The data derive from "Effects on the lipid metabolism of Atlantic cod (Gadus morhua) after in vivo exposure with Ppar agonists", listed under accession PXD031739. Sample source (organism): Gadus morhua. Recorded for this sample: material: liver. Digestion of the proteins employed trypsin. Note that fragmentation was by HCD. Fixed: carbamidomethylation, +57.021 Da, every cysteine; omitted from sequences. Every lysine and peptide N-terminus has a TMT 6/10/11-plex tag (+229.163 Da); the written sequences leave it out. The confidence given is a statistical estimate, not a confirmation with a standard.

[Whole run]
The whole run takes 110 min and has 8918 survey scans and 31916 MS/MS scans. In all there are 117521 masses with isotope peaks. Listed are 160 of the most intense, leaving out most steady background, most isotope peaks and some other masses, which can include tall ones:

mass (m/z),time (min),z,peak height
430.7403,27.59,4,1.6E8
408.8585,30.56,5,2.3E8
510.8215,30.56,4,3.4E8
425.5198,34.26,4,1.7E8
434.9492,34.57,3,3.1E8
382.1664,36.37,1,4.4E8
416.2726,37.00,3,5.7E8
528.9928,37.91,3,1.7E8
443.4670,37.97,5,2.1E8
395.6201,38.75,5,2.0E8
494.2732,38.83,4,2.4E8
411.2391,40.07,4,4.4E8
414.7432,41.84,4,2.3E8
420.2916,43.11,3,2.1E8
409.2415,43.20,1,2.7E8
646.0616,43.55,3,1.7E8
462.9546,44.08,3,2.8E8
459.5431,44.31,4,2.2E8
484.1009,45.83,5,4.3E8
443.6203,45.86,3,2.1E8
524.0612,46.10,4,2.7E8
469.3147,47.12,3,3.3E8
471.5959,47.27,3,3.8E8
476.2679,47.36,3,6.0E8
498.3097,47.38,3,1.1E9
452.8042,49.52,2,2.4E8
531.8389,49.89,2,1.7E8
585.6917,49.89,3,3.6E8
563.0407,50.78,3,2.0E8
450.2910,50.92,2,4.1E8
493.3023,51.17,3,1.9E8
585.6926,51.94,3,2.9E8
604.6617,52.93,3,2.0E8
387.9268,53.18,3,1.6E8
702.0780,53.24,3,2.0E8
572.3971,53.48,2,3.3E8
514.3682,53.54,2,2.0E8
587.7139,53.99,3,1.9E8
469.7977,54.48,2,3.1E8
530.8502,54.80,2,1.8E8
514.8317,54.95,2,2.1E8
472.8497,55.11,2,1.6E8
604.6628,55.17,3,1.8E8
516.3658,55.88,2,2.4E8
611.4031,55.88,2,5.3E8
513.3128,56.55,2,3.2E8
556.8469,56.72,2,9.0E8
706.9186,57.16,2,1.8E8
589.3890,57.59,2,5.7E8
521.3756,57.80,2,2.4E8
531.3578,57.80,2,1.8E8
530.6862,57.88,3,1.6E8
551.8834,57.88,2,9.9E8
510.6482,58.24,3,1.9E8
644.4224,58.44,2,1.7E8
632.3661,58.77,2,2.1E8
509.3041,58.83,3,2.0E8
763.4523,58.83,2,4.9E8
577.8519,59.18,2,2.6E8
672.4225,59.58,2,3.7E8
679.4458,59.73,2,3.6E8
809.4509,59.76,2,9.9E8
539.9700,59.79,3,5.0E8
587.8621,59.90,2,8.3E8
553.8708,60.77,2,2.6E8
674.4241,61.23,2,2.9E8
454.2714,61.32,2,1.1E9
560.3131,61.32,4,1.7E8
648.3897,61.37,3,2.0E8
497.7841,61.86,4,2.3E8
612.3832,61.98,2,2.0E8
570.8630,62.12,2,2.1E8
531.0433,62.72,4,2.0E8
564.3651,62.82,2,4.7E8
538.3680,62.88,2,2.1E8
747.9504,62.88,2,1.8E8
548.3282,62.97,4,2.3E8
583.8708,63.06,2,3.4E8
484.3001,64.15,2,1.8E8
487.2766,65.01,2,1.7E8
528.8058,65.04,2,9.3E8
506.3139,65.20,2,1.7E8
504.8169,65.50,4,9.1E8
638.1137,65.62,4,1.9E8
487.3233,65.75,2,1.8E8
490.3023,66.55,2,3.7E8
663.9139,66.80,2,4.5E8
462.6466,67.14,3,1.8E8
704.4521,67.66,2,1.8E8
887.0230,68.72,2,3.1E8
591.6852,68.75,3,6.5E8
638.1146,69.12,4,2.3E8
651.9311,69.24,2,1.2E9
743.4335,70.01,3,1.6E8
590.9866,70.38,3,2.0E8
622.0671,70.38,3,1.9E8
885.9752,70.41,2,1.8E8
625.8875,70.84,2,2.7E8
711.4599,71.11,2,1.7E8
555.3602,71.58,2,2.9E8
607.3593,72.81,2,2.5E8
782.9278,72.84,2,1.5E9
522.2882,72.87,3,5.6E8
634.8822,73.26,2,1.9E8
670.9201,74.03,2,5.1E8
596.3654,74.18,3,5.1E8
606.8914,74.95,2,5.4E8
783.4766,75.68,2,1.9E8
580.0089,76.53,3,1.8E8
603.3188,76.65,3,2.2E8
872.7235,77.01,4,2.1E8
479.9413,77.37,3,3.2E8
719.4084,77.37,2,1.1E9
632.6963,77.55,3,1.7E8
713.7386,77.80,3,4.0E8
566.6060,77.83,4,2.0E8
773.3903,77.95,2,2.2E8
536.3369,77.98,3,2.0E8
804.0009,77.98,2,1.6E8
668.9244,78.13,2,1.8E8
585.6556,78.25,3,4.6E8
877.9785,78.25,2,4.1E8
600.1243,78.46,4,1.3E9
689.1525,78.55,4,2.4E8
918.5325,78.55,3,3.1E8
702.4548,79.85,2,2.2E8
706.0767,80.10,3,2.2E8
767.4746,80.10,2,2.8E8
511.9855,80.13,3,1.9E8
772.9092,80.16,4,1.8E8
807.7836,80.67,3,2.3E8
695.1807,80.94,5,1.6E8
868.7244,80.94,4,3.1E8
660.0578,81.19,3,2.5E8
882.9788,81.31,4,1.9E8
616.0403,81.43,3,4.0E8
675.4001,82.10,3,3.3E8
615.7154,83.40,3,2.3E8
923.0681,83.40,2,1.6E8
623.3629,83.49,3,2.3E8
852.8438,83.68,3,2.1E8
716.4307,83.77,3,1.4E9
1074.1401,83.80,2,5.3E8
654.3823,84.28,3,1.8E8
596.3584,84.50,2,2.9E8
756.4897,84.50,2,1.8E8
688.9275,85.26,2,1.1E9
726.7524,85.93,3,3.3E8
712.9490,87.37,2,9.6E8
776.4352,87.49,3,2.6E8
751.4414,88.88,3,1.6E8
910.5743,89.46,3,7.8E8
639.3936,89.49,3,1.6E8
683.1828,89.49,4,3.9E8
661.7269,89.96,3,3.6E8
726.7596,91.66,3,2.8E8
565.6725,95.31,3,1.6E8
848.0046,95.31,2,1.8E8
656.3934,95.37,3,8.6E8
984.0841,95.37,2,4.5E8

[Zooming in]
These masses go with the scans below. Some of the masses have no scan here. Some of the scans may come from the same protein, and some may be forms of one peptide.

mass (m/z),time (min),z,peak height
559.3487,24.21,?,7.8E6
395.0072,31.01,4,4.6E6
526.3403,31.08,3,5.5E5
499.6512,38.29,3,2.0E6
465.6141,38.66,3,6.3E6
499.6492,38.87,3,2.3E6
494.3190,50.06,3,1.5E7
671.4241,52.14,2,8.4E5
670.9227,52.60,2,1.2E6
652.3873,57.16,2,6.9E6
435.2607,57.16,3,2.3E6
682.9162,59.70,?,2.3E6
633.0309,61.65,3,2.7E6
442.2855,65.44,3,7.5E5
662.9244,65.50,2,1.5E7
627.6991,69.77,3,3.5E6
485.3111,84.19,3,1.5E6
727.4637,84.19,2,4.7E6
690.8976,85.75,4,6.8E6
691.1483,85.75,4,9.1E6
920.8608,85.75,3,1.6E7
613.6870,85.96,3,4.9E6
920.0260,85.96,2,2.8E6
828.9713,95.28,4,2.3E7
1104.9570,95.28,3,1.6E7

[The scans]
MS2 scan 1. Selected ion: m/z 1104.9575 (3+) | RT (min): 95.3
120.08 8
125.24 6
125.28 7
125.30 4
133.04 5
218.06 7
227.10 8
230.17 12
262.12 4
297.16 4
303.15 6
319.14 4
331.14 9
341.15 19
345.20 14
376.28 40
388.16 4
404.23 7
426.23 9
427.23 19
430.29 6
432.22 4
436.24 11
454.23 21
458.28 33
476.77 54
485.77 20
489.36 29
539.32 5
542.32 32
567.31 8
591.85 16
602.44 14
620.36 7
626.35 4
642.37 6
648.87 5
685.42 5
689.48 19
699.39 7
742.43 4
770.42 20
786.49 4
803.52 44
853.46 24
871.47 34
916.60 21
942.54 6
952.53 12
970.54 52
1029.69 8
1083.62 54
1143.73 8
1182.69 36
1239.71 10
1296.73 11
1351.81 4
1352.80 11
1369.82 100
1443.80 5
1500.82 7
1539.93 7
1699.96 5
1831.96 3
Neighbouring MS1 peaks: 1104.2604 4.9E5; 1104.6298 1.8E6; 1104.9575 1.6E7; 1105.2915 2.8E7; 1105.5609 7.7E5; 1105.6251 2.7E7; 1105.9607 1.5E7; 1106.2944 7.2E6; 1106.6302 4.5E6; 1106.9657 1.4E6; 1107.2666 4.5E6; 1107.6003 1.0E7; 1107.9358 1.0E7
Candidates:
* DIPSGATVLVGGFGLCGIPENLINSLLK | 99%
Explained peaks: 1369.82 is y10+ | 1083.62 is b9+ | 970.54 is b8+ | 803.52 is y5+ | 376.28 is y1+ | 1182.69 is b10+ | 871.47 is b7+ | 458.28 is b2+ | 489.36 is y2+ | 853.46 is b7-H2O+ | 454.23 is IPEN internal | 916.60 is y6+ | 770.42 is b6+ | 689.48 is y4+ | 341.15 is PEN internal | 602.44 is y3+ | 345.20 is b1+ | 952.53 is b8-H2O+ | 230.17 is tag ion | 1296.73 is b12+ | 1352.80 is y10-NH3+ | 1239.71 is b11+ | 331.14 is GLC internal | 1143.73 is y8+ | 120.08 is imm. F | 567.31 is PENLI internal | 227.10 is PE internal | 1029.69 is y7+ | 218.06 is CG internal | 699.39 is b5+ | 1539.93 is y12+ | 1500.82 is b14+ | 430.29 is a2+ | 942.54 is a8+ | 642.37 is b4+ | 1443.80 is b13+ | 133.04 is imm. C(cam) | 1699.96 is y13+ | 685.42 is y10++ | 1351.81 is y10-H2O+ | 388.16 is GLCG internal | 319.14 is GGFG internal | 742.43 is a6+ | 786.49 is y5-NH3+ | 262.12 is GGF internal

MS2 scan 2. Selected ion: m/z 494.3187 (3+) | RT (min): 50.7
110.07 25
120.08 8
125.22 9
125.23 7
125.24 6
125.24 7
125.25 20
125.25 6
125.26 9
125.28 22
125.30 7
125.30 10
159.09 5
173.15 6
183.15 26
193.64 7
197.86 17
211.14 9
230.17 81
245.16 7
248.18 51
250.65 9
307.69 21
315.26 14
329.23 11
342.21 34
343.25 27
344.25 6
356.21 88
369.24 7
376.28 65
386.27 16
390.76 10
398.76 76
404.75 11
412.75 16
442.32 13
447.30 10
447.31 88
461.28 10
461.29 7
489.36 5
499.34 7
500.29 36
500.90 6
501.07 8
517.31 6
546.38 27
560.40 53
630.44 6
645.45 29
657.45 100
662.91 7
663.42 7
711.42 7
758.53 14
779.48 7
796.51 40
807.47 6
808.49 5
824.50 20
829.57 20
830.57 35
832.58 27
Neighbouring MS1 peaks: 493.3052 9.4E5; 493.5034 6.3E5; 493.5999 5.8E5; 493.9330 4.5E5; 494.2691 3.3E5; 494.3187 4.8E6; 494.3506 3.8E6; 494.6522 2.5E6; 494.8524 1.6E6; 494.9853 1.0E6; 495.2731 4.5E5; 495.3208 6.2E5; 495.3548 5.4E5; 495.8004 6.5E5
Candidates:
* RMPPIPLAK | 99%
Explained peaks: 657.45 is y4+ | 356.21 is b4++ | 447.31 is y2+ | 230.17 is tag ion | 376.28 is y1+ | 560.40 is y3+ | 796.51 is a5+ | 500.29 is b2-NH3+ | 183.15 is PI-CO internal | 307.69 is b3++ | 824.50 is b5+ | 412.75 is b5++ | 386.27 is b1+ | 329.23 is y4++ | 461.28 is b6++ | 211.14 is PI internal | 250.65 is b2-NH3++ | 711.42 is b4+ | 193.64 is b1++ | 517.31 is b2+ | 807.47 is b5-NH3+

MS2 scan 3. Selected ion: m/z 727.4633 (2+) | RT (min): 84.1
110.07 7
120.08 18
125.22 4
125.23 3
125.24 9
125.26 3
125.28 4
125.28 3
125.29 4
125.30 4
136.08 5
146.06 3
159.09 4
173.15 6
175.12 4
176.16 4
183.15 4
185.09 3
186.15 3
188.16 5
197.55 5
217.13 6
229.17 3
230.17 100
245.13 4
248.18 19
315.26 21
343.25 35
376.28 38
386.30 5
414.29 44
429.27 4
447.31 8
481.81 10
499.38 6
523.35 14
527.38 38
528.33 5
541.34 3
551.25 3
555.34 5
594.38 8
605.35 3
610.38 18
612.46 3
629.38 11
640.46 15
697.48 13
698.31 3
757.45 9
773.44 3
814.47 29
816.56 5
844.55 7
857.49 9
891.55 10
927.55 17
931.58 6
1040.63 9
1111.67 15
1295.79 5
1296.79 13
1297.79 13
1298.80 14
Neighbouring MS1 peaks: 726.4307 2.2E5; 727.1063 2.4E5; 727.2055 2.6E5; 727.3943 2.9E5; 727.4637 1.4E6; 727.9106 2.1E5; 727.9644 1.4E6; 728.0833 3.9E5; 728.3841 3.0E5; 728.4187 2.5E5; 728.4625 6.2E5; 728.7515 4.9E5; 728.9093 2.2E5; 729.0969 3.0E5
Candidates:
* IALLGFSFK | 99%
Explained peaks: 230.17 is tag ion | 414.29 is b2+ | 527.38 is b3+ | 376.28 is y1+ | 343.25 is b1+ | 814.47 is y5+ | 315.26 is a1+ | 120.08 is imm. F | 610.38 is y3+ | 927.55 is y6+ | 640.46 is b4+ | 1111.67 is y8+ | 523.35 is y2+ | 697.48 is b5+ | 1040.63 is y7+ | 757.45 is y4+ | 844.55 is b6+ | 499.38 is a3+ | 931.58 is b7+ | 386.30 is a2+ | 816.56 is a6+ | 612.46 is a4+

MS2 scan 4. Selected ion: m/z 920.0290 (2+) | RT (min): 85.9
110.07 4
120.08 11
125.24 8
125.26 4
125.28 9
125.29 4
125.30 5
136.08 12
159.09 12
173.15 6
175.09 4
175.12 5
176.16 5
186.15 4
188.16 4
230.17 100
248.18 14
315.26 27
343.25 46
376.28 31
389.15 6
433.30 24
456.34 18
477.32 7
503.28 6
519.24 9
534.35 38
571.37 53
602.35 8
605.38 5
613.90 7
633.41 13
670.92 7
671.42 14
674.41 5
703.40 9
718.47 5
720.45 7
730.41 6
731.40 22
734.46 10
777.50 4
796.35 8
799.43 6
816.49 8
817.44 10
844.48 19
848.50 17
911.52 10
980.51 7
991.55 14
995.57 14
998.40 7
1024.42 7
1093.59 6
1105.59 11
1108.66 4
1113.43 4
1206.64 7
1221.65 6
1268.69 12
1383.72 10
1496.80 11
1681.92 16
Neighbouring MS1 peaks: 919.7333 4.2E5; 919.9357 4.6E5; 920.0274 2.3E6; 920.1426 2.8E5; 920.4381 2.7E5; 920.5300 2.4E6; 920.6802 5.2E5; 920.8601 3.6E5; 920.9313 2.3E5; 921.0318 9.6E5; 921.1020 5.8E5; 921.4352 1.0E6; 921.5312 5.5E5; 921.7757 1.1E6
Candidates:
* IIDCLFNTVTGK | 99%
Explained peaks: 230.17 is tag ion | 571.37 is b3+ | 343.25 is b1+ | 534.35 is y3+ | 376.28 is y1+ | 315.26 is a1+ | 433.30 is y2+ | 731.40 is b4+ | 844.48 is b5+ | 456.34 is b2+ | 848.50 is y6+ | 991.55 is b6+ | 995.57 is y7+ | 633.41 is y4+ | 1268.69 is y9+ | 1496.80 is y11+ | 1105.59 is b7+ | 120.08 is imm. F | 1383.72 is y10+ | 734.46 is y5+ | 911.52 is p-NH3++ | 703.40 is a4+ | 816.49 is a5+ | 1206.64 is b8+ | 389.15 is IDC internal | 1108.66 is y8+

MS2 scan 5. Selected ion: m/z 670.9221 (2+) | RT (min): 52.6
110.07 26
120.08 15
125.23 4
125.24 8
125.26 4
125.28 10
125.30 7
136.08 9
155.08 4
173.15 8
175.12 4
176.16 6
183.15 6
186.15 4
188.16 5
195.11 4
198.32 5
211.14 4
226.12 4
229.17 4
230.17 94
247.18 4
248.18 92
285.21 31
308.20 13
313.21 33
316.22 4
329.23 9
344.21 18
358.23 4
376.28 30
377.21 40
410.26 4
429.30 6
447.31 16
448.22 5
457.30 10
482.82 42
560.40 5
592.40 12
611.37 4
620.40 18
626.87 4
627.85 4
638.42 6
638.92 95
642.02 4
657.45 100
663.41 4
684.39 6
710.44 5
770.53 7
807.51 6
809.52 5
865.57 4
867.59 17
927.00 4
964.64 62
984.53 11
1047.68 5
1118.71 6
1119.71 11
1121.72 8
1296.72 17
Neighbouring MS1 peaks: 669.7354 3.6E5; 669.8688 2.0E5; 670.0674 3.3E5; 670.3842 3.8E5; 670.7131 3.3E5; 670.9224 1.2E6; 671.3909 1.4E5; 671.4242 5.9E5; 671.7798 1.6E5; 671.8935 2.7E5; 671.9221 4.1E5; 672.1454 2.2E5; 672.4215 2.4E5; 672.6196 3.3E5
Relative to scan 2, the neutral mass is about 140.10 Da lighter. Shared peaks include that scan's y1+, y2+, y3+, y4+ and y4++. Moved by the same mass: scan 2's b2+ to 377.21 (b1+ here), b5+ to 684.39 (b4+ here).
Candidates:
* M[Oxidation]PPIPLAK | 99%
Explained peaks: 657.45 is y4+ | 638.92 is p-CH4SO++ | 230.17 is tag ion | 964.64 is y7+ | 482.82 is y7++ | 377.21 is b1+ | 376.28 is y1+ | 620.40 is b4-CH4SO+ | 867.59 is y6+ | 447.31 is y2+ | 308.20 is PPI internal | 329.23 is y4++ | 770.53 is y5+ | 429.30 is y2-H2O+ | 684.39 is b4+ | 560.40 is y3+ | 410.26 is b2-CH4SO+

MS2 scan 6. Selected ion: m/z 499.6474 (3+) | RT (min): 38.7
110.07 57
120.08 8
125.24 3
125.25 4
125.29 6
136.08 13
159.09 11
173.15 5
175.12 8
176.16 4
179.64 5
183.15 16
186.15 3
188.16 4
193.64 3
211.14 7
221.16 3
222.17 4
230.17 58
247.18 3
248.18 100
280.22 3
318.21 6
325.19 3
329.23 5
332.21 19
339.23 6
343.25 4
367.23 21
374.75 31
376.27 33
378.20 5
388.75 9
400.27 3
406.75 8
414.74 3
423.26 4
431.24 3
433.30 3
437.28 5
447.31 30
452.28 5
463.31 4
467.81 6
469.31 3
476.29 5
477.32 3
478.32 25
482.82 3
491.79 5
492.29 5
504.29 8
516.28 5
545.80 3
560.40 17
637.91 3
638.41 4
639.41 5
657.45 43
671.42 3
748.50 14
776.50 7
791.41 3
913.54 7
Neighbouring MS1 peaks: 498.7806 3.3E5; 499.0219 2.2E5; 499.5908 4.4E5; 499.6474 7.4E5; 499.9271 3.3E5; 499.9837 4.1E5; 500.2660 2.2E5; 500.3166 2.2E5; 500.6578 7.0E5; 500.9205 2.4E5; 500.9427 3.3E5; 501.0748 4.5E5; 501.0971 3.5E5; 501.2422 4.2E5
Against scan 2, this peptide measures about 15.99 Da heavier. Shared peaks include scan 2's b1++, y1+, y2+, y3+, y4+ and y4++.
Candidates:
* RM[Oxidation]PPIPLAK | 90%
Explained peaks: 230.17 is tag ion | 657.45 is y4+ | 376.27 is y1+ | 447.31 is y2+ | 478.32 is p-CH4SO+++ | 560.40 is y3+ | 776.50 is b5-CH4SO+ | 516.28 is b2-NH3+ | 329.23 is y4++ | 469.31 is b2-CH4SO+ | 193.64 is b1++ | 482.82 is y7++

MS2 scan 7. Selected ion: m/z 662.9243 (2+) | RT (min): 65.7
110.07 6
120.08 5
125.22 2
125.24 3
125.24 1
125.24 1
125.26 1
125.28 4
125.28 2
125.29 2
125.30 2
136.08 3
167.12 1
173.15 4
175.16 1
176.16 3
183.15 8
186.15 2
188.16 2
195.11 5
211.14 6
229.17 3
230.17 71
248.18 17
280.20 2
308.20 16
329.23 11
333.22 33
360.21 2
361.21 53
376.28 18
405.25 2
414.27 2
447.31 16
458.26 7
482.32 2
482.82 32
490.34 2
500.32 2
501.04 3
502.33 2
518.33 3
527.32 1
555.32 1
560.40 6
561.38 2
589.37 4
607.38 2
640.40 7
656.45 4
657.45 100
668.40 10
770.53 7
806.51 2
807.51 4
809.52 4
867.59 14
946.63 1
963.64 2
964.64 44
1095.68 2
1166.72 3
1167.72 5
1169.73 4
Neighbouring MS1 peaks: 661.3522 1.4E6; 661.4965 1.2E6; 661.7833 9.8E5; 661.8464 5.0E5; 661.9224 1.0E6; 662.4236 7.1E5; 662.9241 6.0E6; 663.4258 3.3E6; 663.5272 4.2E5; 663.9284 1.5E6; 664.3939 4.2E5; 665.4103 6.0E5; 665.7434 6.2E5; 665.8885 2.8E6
Relative to scan 5, this peptide measures about 16.00 Da lighter. Recurring here: that scan's y2+, y3+, y4+, y4++, y5+, y6+, y7+ and y7++. Moved by the same mass: scan 5's b1+ to 361.21, b4+ to 668.40.
Candidates:
* MPPIPLAK | 99%
Explained peaks: 657.45 is y4+ | 230.17 is tag ion | 361.21 is b1+ | 964.64 is y7+ | 333.22 is a1+ | 482.82 is y7++ | 376.28 is y1+ | 447.31 is y2+ | 308.20 is PPI internal | 867.59 is y6+ | 329.23 is y4++ | 668.40 is b4+ | 183.15 is PI-CO internal | 640.40 is a4+ | 770.53 is y5+ | 458.26 is b2+ | 560.40 is y3+ | 211.14 is PI internal | 195.11 is PP internal | 589.37 is PPIPLA internal | 518.33 is PPIPL internal | 405.25 is PPIP internal | 527.32 is a3+ | 555.32 is b3+ | 167.12 is PP-CO internal

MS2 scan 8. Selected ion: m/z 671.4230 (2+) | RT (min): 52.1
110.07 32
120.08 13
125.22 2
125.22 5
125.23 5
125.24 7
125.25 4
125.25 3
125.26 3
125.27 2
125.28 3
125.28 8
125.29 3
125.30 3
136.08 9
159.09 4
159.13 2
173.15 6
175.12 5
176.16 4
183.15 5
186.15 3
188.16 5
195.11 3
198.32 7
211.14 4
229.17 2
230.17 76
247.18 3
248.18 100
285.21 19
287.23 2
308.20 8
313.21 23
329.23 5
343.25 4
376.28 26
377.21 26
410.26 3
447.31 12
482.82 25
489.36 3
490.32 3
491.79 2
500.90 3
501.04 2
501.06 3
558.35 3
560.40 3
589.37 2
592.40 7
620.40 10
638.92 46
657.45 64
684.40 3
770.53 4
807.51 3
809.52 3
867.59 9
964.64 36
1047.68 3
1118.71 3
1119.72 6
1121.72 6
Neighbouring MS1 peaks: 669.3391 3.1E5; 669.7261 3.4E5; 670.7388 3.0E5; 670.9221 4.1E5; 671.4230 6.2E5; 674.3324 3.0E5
Candidates:
* M[Oxidation]PPIPLAK as its M+1 isotope | 99%
Explained peaks: 230.17 is tag ion | 657.45 is y4+ | 638.92 is p-CH4SO++ | 964.64 is y7+ | 376.28 is y1+ | 377.21 is b1+ | 482.82 is y7++ | 447.31 is y2+ | 620.40 is b4-CH4SO+ | 867.59 is y6+ | 308.20 is PPI internal | 329.23 is y4++ | 770.53 is y5+ | 684.40 is b4+ | 560.40 is y3+ | 410.26 is b2-CH4SO+ | 589.37 is PPIPLA internal

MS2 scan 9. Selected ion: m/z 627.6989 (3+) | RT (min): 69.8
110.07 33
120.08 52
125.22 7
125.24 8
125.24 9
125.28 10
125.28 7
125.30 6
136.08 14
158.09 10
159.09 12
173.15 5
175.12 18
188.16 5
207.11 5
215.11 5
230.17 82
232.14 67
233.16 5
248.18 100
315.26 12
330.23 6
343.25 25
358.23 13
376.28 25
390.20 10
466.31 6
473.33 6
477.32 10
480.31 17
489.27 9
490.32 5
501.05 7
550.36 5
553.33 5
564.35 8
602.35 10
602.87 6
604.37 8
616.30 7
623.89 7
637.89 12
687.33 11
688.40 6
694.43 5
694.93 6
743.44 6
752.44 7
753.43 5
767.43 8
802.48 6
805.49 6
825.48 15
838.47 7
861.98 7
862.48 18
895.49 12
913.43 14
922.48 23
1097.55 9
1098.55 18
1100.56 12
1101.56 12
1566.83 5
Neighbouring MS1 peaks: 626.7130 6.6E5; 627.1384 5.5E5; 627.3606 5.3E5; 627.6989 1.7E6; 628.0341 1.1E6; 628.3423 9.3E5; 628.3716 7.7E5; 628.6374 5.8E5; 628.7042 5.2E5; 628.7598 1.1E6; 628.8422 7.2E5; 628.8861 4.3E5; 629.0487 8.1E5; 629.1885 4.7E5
Candidates:
* QMLKPAFLFDGR | 99%
Explained peaks: 230.17 is tag ion | 232.14 is y2+ | 120.08 is imm. F | 922.48 is y8+ | 175.12 is y1+ | 480.31 is b4++ | 825.48 is b10++ | 358.23 is b1+ | 637.89 is b7++ | 158.09 is y1-NH3+ | 602.35 is b3+ | 489.27 is b2+ | 564.35 is b6++ | 688.40 is y10-NH3++ | 694.93 is b8++ M+1 | 330.23 is a1+ | 753.43 is y11-H2O++ | 215.11 is y2-NH3+ | 694.43 is b8++

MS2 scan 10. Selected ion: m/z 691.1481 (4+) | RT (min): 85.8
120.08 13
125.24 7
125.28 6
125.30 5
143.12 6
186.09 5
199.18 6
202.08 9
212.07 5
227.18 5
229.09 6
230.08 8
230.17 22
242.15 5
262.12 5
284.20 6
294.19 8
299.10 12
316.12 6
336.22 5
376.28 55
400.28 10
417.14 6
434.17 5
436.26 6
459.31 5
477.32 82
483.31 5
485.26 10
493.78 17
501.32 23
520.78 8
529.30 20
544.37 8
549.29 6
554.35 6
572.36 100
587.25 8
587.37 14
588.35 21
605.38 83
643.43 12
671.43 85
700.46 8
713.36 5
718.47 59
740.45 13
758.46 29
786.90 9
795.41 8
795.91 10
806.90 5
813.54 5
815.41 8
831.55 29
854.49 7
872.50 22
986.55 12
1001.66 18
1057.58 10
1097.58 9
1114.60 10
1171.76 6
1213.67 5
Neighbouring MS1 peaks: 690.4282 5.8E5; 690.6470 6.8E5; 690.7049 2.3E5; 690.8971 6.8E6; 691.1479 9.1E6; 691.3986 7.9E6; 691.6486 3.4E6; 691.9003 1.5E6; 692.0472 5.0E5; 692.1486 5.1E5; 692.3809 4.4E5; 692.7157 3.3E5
Candidates:
* GLTAVSNNAGVDNFGLGLLLQTK as its M+1 isotope | 99%
Explained peaks: 572.36 is b4+ | 671.43 is b5+ | 605.38 is y3+ | 477.32 is y2+ | 718.47 is y4+ | 376.28 is y1+ | 758.46 is b6+ | 831.55 is y5+ | 501.32 is b3+ | 872.50 is b7+ | 230.17 is tag ion | 588.35 is y3-NH3+ | 1001.66 is y7+ | 587.37 is y3-H2O+ | 740.45 is b6-H2O+ | 120.08 is imm. F | 986.55 is b8+ | 643.43 is a5+ | 1114.60 is b10+ | 400.28 is b2+ | 1057.58 is b9+ | 1097.58 is b10-NH3+ | 202.08 is SN internal | 544.37 is a4+ | 700.46 is y4-H2O+ | 294.19 is y3-H2O++ | 230.08 is DN internal | 854.49 is b7-H2O+ | 316.12 is SNN internal | 284.20 is LGL internal | 1171.76 is y9+ | 199.18 is LL-CO internal | 229.09 is NN internal | 554.35 is b4-H2O+ | 186.09 is NA internal | 262.12 is NF internal | 813.54 is y5-H2O+ | 227.18 is LL internal | 483.31 is b3-H2O+ | 434.17 is DNFG internal | 242.15 is LQ internal | 1213.67 is b11+ | 459.31 is y2-H2O+

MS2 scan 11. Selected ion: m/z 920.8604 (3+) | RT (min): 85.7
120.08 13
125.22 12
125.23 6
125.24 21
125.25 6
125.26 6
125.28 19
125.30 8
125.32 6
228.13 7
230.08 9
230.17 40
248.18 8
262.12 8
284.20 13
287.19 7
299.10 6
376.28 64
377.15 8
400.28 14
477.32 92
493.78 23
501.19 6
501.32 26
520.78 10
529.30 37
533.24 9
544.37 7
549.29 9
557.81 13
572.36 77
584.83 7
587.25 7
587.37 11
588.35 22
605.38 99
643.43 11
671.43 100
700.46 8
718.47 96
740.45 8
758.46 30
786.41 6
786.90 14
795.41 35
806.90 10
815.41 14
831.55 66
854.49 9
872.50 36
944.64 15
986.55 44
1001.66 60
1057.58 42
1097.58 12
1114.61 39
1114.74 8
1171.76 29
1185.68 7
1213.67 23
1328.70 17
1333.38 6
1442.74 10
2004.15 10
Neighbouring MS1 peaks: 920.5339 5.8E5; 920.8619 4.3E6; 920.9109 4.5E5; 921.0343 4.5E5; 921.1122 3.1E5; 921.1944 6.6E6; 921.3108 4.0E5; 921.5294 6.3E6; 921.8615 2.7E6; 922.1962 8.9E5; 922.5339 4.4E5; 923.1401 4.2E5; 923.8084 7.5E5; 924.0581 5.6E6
Candidates:
* GLTAVSNNAGVDNFGLGLLLQTK | 99%
Explained peaks: 671.43 is b5+ | 605.38 is y3+ | 718.47 is y4+ | 477.32 is y2+ | 572.36 is b4+ | 831.55 is y5+ | 376.28 is y1+ | 1001.66 is y7+ | 986.55 is b8+ | 1057.58 is b9+ | 230.17 is tag ion | 1114.61 is b10+ | 872.50 is b7+ | 758.46 is b6+ | 1171.76 is y9+ | 501.32 is b3+ | 1213.67 is b11+ | 588.35 is y3-NH3+ | 1328.70 is b12+ | 944.64 is y6+ | 400.28 is b2+ | 284.20 is LGL internal | 120.08 is imm. F | 1097.58 is b10-NH3+ | 643.43 is a5+ | 587.37 is y3-H2O+ | 1442.74 is b13+ | 230.08 is DN internal | 854.49 is b7-H2O+ | 262.12 is NF internal | 700.46 is y4-H2O+ | 740.45 is b6-H2O+ | 377.15 is DNF internal | 1114.74 is y8+ | 1185.68 is a11+ | 544.37 is a4+ | 228.13 is AGV internal | 287.19 is b1+

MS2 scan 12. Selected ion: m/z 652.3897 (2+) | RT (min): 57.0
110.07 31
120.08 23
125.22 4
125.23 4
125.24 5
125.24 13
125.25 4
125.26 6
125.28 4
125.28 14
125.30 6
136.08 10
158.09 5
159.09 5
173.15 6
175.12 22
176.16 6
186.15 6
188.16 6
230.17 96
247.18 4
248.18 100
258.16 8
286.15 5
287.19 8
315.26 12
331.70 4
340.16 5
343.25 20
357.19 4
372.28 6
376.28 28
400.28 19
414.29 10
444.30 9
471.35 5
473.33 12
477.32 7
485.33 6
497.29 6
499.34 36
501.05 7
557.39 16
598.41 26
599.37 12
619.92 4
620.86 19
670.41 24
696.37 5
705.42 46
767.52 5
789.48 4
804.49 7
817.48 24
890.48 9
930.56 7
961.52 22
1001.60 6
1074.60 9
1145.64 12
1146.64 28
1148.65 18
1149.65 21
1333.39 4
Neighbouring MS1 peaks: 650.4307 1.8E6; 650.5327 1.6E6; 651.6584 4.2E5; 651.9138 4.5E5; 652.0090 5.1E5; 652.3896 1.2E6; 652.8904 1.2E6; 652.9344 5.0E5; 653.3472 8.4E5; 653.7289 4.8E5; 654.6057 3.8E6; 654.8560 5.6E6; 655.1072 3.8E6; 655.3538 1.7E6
Candidates:
* LAANAFLAQR | 99%
Explained peaks: 230.17 is tag ion | 670.41 is b5+ | 817.48 is b6+ | 120.08 is imm. F | 961.52 is y9+ | 175.12 is y1+ | 343.25 is b1+ | 315.26 is a1+ | 599.37 is b4+ | 414.29 is b2+ | 890.48 is y8+ | 930.56 is b7+ | 485.33 is b3+ | 1001.60 is b8+ | 286.15 is y2-NH3+ | 158.09 is y1-NH3+ | 357.19 is y3-NH3+ | 789.48 is a6+

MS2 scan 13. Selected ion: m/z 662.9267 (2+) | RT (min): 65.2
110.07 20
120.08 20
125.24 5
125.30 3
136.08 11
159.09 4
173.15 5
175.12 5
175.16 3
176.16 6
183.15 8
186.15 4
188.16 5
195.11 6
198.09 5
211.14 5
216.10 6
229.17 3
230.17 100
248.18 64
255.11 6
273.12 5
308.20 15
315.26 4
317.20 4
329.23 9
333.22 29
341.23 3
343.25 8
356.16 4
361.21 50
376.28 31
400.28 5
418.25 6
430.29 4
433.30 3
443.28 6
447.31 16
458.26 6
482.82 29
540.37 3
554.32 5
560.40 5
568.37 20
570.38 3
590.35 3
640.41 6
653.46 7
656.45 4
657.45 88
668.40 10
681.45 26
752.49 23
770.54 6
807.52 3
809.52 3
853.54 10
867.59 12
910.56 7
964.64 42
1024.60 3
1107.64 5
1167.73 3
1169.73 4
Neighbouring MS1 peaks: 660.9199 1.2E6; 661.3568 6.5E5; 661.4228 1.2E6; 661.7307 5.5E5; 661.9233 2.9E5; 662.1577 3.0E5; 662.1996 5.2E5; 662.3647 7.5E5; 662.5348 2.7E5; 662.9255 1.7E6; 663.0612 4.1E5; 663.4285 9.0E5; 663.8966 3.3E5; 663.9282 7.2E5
Same precursor as scan 7. The peaks in common include scan 7's y2+, y3+, y4+, y4++, y5+, y6+, y7+ and y7++.
Candidates:
* MPPIPLAK | 99%
Explained peaks: 230.17 is tag ion | 657.45 is y4+ | 361.21 is b1+ | 964.64 is y7+ | 376.28 is y1+ | 482.82 is y7++ | 333.22 is a1+ | 447.31 is y2+ | 308.20 is PPI internal | 867.59 is y6+ | 668.40 is b4+ | 329.23 is y4++ | 183.15 is PI-CO internal | 640.41 is a4+ | 458.26 is b2+ | 770.54 is y5+ | 195.11 is PP internal | 211.14 is PI internal | 560.40 is y3+ | 430.29 is y2-NH3+

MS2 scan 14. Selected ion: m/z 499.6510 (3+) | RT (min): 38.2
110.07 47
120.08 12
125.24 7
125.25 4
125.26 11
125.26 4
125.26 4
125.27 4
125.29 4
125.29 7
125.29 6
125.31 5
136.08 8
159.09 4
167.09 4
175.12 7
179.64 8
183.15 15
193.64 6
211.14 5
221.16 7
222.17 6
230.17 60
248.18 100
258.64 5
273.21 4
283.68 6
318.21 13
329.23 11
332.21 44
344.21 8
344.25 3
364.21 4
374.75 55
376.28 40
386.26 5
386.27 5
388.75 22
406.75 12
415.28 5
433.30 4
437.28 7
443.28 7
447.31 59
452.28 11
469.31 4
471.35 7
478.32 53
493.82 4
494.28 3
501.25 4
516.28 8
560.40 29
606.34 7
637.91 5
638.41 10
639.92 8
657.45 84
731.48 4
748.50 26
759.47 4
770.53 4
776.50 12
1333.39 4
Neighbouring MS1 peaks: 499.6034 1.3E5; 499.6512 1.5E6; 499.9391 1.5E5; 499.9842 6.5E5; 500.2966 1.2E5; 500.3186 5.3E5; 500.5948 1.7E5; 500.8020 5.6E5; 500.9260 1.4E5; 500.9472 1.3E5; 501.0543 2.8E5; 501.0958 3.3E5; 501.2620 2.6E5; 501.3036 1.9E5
The same precursor as scan 6. Shared peaks include that scan's b1++, y1+, y2+, y3+, y4+ and y4++.
Candidates:
* RM[Oxidation]PPIPLAK | 99%
Explained peaks: 657.45 is y4+ | 230.17 is tag ion | 447.31 is y2+ | 478.32 is p-CH4SO+++ | 376.28 is y1+ | 560.40 is y3+ | 776.50 is b5-CH4SO+ | 329.23 is y4++ | 516.28 is b2-NH3+ | 193.64 is b1++ | 386.27 is b1+ | 258.64 is b2-NH3++ | 469.31 is b2-CH4SO+ | 364.21 is b4++ | 770.53 is y5+

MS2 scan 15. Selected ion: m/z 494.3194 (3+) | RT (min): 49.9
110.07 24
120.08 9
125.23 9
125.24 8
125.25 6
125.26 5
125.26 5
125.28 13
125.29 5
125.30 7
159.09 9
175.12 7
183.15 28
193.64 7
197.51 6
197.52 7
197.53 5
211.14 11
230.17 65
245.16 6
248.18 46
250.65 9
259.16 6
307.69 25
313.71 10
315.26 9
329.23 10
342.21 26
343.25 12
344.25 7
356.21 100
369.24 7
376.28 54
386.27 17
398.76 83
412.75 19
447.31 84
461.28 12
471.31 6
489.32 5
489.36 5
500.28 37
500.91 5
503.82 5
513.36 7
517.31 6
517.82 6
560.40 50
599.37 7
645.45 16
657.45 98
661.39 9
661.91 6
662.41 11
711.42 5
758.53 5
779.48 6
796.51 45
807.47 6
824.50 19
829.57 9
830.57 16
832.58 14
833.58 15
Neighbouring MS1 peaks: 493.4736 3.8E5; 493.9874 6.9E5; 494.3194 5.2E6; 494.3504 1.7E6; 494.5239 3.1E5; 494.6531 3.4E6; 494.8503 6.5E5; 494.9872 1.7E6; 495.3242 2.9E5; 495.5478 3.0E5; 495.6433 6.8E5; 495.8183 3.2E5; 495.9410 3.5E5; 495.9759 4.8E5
The same precursor as scan 2. Shared peaks include that scan's b5+, b5++, b6++, y1+, y2+, y3+, y4+ and y4++.
Candidates:
* RMPPIPLAK | 99%
Explained peaks: 356.21 is b4++ | 657.45 is y4+ | 447.31 is y2+ | 230.17 is tag ion | 376.28 is y1+ | 560.40 is y3+ | 796.51 is a5+ | 500.28 is b2-NH3+ | 183.15 is PI-CO internal | 307.69 is b3++ | 412.75 is b5++ | 824.50 is b5+ | 386.27 is b1+ | 461.28 is b6++ | 211.14 is PI internal | 329.23 is y4++ | 250.65 is b2-NH3++ | 193.64 is b1++ | 517.31 is b2+ | 259.16 is b2++ | 807.47 is b5-NH3+ | 517.82 is b7++ | 489.32 is a2+ | 711.42 is b4+

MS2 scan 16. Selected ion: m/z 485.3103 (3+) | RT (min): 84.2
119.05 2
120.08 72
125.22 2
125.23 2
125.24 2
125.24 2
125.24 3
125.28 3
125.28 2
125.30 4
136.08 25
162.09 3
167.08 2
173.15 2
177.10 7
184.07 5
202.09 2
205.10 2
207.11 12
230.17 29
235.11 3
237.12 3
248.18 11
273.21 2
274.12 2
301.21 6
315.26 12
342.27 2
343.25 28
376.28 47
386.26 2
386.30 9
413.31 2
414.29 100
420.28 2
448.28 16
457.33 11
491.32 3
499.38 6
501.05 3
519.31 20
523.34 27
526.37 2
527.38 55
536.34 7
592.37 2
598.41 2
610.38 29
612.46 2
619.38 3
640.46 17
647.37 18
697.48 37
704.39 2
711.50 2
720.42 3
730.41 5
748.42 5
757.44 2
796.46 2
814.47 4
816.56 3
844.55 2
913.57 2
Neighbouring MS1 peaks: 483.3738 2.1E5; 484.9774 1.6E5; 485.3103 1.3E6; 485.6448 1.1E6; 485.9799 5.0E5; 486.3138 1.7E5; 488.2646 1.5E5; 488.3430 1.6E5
The same neutral mass as scan 3, in a different charge state and at about the same time. Shared peaks include that scan's b4+, b5+, b6+, y1+, y2+, y3+, y4+ and y5+.
Candidates:
* IALLGFSFK | 99%
Explained peaks: 414.29 is b2+ | 120.08 is imm. F | 527.38 is b3+ | 376.28 is y1+ | 697.48 is b5+ | 610.38 is y3+ | 230.17 is tag ion | 343.25 is b1+ | 523.34 is y2+ | 640.46 is b4+ | 207.11 is FS-CO internal | 315.26 is a1+ | 386.30 is a2+ | 177.10 is GF-CO internal | 499.38 is a3+ | 814.47 is y5+ | 816.56 is a6+ | 235.11 is FS internal | 592.37 is y3-H2O+ | 844.55 is b6+ | 205.10 is GF internal | 612.46 is a4+ | 757.44 is y4+ | 913.57 is b7-H2O+ | 796.46 is y5-H2O+

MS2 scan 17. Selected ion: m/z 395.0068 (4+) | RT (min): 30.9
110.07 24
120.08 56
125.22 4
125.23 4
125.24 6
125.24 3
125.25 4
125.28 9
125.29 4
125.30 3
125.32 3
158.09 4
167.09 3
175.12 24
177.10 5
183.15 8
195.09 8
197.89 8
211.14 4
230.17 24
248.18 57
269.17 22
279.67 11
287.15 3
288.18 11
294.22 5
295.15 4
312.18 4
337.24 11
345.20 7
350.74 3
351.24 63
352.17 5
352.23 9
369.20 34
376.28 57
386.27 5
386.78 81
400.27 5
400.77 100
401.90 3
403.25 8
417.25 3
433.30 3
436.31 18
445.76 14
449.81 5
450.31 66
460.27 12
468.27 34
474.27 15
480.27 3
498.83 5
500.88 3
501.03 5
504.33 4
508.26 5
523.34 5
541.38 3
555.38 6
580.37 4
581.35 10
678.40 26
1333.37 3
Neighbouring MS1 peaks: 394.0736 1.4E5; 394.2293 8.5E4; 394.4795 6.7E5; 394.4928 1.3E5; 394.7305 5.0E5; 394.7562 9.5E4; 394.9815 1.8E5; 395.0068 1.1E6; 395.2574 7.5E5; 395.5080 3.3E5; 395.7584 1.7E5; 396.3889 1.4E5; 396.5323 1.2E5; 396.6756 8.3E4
Candidates:
* KNVVPLVGHR | 99%
Explained peaks: 400.77 is b3++ | 450.31 is b4++ | 351.24 is b2++ | 369.20 is y3+ | 468.27 is y4+ | 678.40 is y6+ | 230.17 is tag ion | 175.12 is y1+ | 110.07 is imm. H | 581.35 is y5+ | 195.09 is GH internal | 183.15 is PL-CO internal | 555.38 is b6++ | 498.83 is b5++ | 294.22 is b1++ | 352.17 is y3-NH3+ | 295.15 is y2-NH3+ | 312.18 is y2+ | 158.09 is y1-NH3+ | 211.14 is PL internal | 167.09 is GH-CO internal

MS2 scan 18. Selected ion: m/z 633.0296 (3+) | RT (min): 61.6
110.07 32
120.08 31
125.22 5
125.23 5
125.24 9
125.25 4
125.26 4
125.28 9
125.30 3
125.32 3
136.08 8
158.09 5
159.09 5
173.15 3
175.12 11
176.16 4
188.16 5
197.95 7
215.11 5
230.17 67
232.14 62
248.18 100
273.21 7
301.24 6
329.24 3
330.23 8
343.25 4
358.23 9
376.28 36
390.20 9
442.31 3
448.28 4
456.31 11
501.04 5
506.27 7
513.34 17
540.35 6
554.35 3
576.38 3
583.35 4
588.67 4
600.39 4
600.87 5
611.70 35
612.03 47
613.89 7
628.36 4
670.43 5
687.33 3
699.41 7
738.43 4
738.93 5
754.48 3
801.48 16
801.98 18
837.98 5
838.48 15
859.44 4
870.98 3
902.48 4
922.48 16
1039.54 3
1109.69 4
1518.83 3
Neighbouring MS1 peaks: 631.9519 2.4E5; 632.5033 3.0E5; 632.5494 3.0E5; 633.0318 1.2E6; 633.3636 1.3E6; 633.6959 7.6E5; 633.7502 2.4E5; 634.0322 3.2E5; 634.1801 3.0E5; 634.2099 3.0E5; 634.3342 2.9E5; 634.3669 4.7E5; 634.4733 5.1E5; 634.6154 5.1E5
Compared with scan 9, the neutral mass is about 15.99 Da heavier. Recurring here: scan 9's b1+, y1+, y2+ and y8+.
Candidates:
* QM[Oxidation]LKPAFLFDGR | 55%
* something unlisted | 45%
Explained peaks: 230.17 is tag ion | 232.14 is y2+ | 612.03 is p-CH4SO+++ M+1 | 611.70 is p-CH4SO+++ | 120.08 is imm. F | 922.48 is y8+ | 175.12 is y1+ | 358.23 is b1+ | 330.23 is a1+ | 158.09 is y1-NH3+ | 215.11 is y2-NH3+ | 554.35 is b3-CH4SO+

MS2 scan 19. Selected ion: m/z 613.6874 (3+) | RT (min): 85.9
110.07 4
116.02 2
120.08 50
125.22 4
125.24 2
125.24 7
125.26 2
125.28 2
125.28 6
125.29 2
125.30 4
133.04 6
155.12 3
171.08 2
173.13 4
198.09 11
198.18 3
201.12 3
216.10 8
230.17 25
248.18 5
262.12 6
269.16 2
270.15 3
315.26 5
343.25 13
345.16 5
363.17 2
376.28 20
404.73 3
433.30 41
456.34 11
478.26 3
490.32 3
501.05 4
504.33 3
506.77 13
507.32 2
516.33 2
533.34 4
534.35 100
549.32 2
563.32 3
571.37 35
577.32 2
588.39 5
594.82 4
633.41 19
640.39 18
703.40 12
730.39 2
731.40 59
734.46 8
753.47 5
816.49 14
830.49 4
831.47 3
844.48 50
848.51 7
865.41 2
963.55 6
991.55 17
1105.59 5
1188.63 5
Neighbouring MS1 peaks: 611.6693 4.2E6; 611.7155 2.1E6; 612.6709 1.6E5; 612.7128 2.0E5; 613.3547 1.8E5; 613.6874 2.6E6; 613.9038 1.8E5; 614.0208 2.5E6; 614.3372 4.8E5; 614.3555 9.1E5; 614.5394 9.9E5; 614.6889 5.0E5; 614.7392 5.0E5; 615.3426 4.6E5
Same neutral mass as scan 4, in a different charge state and at about the same time. The peaks in common include that scan's b6+, b7+, y1+, y2+, y3+, y4+, y5+ and y6+.
Candidates:
* IIDCLFNTVTGK | 99%
Explained peaks: 534.35 is y3+ | 731.40 is b4+ | 120.08 is imm. F | 844.48 is b5+ | 433.30 is y2+ | 571.37 is b3+ | 230.17 is tag ion | 376.28 is y1+ | 633.41 is y4+ | 991.55 is b6+ | 816.49 is a5+ | 343.25 is b1+ | 703.40 is a4+ | 456.34 is b2+ | 198.09 is NT-H2O internal | 216.10 is NT internal | 734.46 is y5+ | 848.51 is y6+ | 133.04 is imm. C(cam) | 963.55 is a6+ | 262.12 is FN internal | 345.16 is FNT-H2O internal | 1105.59 is b7+ | 315.26 is a1+ | 1188.63 is b8-H2O+ | 173.13 is TV-CO internal | 830.49 is y6-H2O+ | 201.12 is TV internal | 831.47 is y6-NH3+ | 516.33 is y3-H2O+ | 363.17 is FNT internal

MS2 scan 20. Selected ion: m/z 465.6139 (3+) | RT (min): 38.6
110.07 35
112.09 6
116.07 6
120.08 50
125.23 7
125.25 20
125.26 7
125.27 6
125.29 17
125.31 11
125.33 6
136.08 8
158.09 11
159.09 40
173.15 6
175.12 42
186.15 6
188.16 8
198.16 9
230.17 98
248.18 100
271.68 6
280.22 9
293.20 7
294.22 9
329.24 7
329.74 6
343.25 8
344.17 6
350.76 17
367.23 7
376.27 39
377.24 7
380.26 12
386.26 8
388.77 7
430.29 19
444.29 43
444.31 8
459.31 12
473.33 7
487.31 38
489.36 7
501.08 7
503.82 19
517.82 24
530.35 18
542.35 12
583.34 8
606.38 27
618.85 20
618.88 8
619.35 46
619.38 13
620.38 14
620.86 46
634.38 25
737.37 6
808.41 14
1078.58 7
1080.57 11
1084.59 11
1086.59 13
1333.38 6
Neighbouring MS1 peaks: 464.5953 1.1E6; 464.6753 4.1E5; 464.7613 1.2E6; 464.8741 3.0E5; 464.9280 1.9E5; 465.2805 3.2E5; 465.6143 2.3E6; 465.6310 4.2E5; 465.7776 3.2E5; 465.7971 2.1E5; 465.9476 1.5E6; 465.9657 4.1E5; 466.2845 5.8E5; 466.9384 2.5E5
Candidates:
* KATQFWR | 99%
Explained peaks: 230.17 is tag ion | 120.08 is imm. F | 444.29 is b4++ | 175.12 is y1+ | 159.09 is imm. W | 517.82 is b5++ | 808.41 is y6+ | 380.26 is b3++ | 158.09 is y1-NH3+ | 294.22 is b1++ | 344.17 is y2-NH3+ | 737.37 is y5+ | 112.09 is imm. R-NH3 | 329.74 is b2++

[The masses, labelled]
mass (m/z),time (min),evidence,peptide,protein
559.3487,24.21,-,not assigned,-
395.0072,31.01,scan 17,KNVVPLVGHR,pdia4
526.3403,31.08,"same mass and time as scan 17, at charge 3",KNVVPLVGHR,pdia4
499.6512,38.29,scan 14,RM[Oxidation]PPIPLAK,pdia4
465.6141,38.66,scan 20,KATQFWR,pdia4
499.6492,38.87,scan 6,RM[Oxidation]PPIPLAK,pdia4
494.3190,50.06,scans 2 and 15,RMPPIPLAK,pdia4
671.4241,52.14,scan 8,M[Oxidation]PPIPLAK as its M+1 isotope,pdia4
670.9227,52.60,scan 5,M[Oxidation]PPIPLAK,pdia4
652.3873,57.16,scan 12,LAANAFLAQR,UGDH
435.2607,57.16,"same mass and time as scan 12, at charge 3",LAANAFLAQR,UGDH
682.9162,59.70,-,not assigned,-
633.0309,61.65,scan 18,QM[Oxidation]LKPAFLFDGR (uncertain),"UGDH, if the peptide is right"
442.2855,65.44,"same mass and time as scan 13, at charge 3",MPPIPLAK,pdia4
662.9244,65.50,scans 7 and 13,MPPIPLAK,pdia4
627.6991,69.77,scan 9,QMLKPAFLFDGR,UGDH
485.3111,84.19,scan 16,IALLGFSFK,UGDH
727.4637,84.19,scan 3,IALLGFSFK,UGDH
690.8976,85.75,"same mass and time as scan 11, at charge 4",GLTAVSNNAGVDNFGLGLLLQTK,OXCT1
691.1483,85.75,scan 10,GLTAVSNNAGVDNFGLGLLLQTK as its M+1 isotope,OXCT1
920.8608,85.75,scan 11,GLTAVSNNAGVDNFGLGLLLQTK,OXCT1
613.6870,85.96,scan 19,IIDCLFNTVTGK,UGDH
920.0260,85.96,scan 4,IIDCLFNTVTGK,UGDH
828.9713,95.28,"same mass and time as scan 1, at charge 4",DIPSGATVLVGGFGLCGIPENLINSLLK,OXCT1
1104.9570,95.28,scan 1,DIPSGATVLVGGFGLCGIPENLINSLLK,OXCT1

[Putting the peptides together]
- Scans 1, 10 and 11: 2 peptides of Succinyl-CoA:3-ketoacid-coenzyme A transferase (OXCT1, A0A8C5ATV3). These scans cover residues 95-122 and 127-149 of its 561 residues.
- Scans 2, 5, 6, 7, 8, 13, 14, 15, 17 and 20: 4 peptides of Protein disulfide-isomerase (pdia4, A0A8C5CLM6). These scans cover residues 225-233, 390-399 and 428-434 of its 657 residues.
- Scans 3, 4, 9, 12, 16 and 19: 4 peptides of UDP-glucose 6-dehydrogenase (UGDH, A0A8C5BIU9). These scans cover residues 221-230, 318-329, 331-339 and 433-444 of its 497 residues. Scan 18 may belong here too.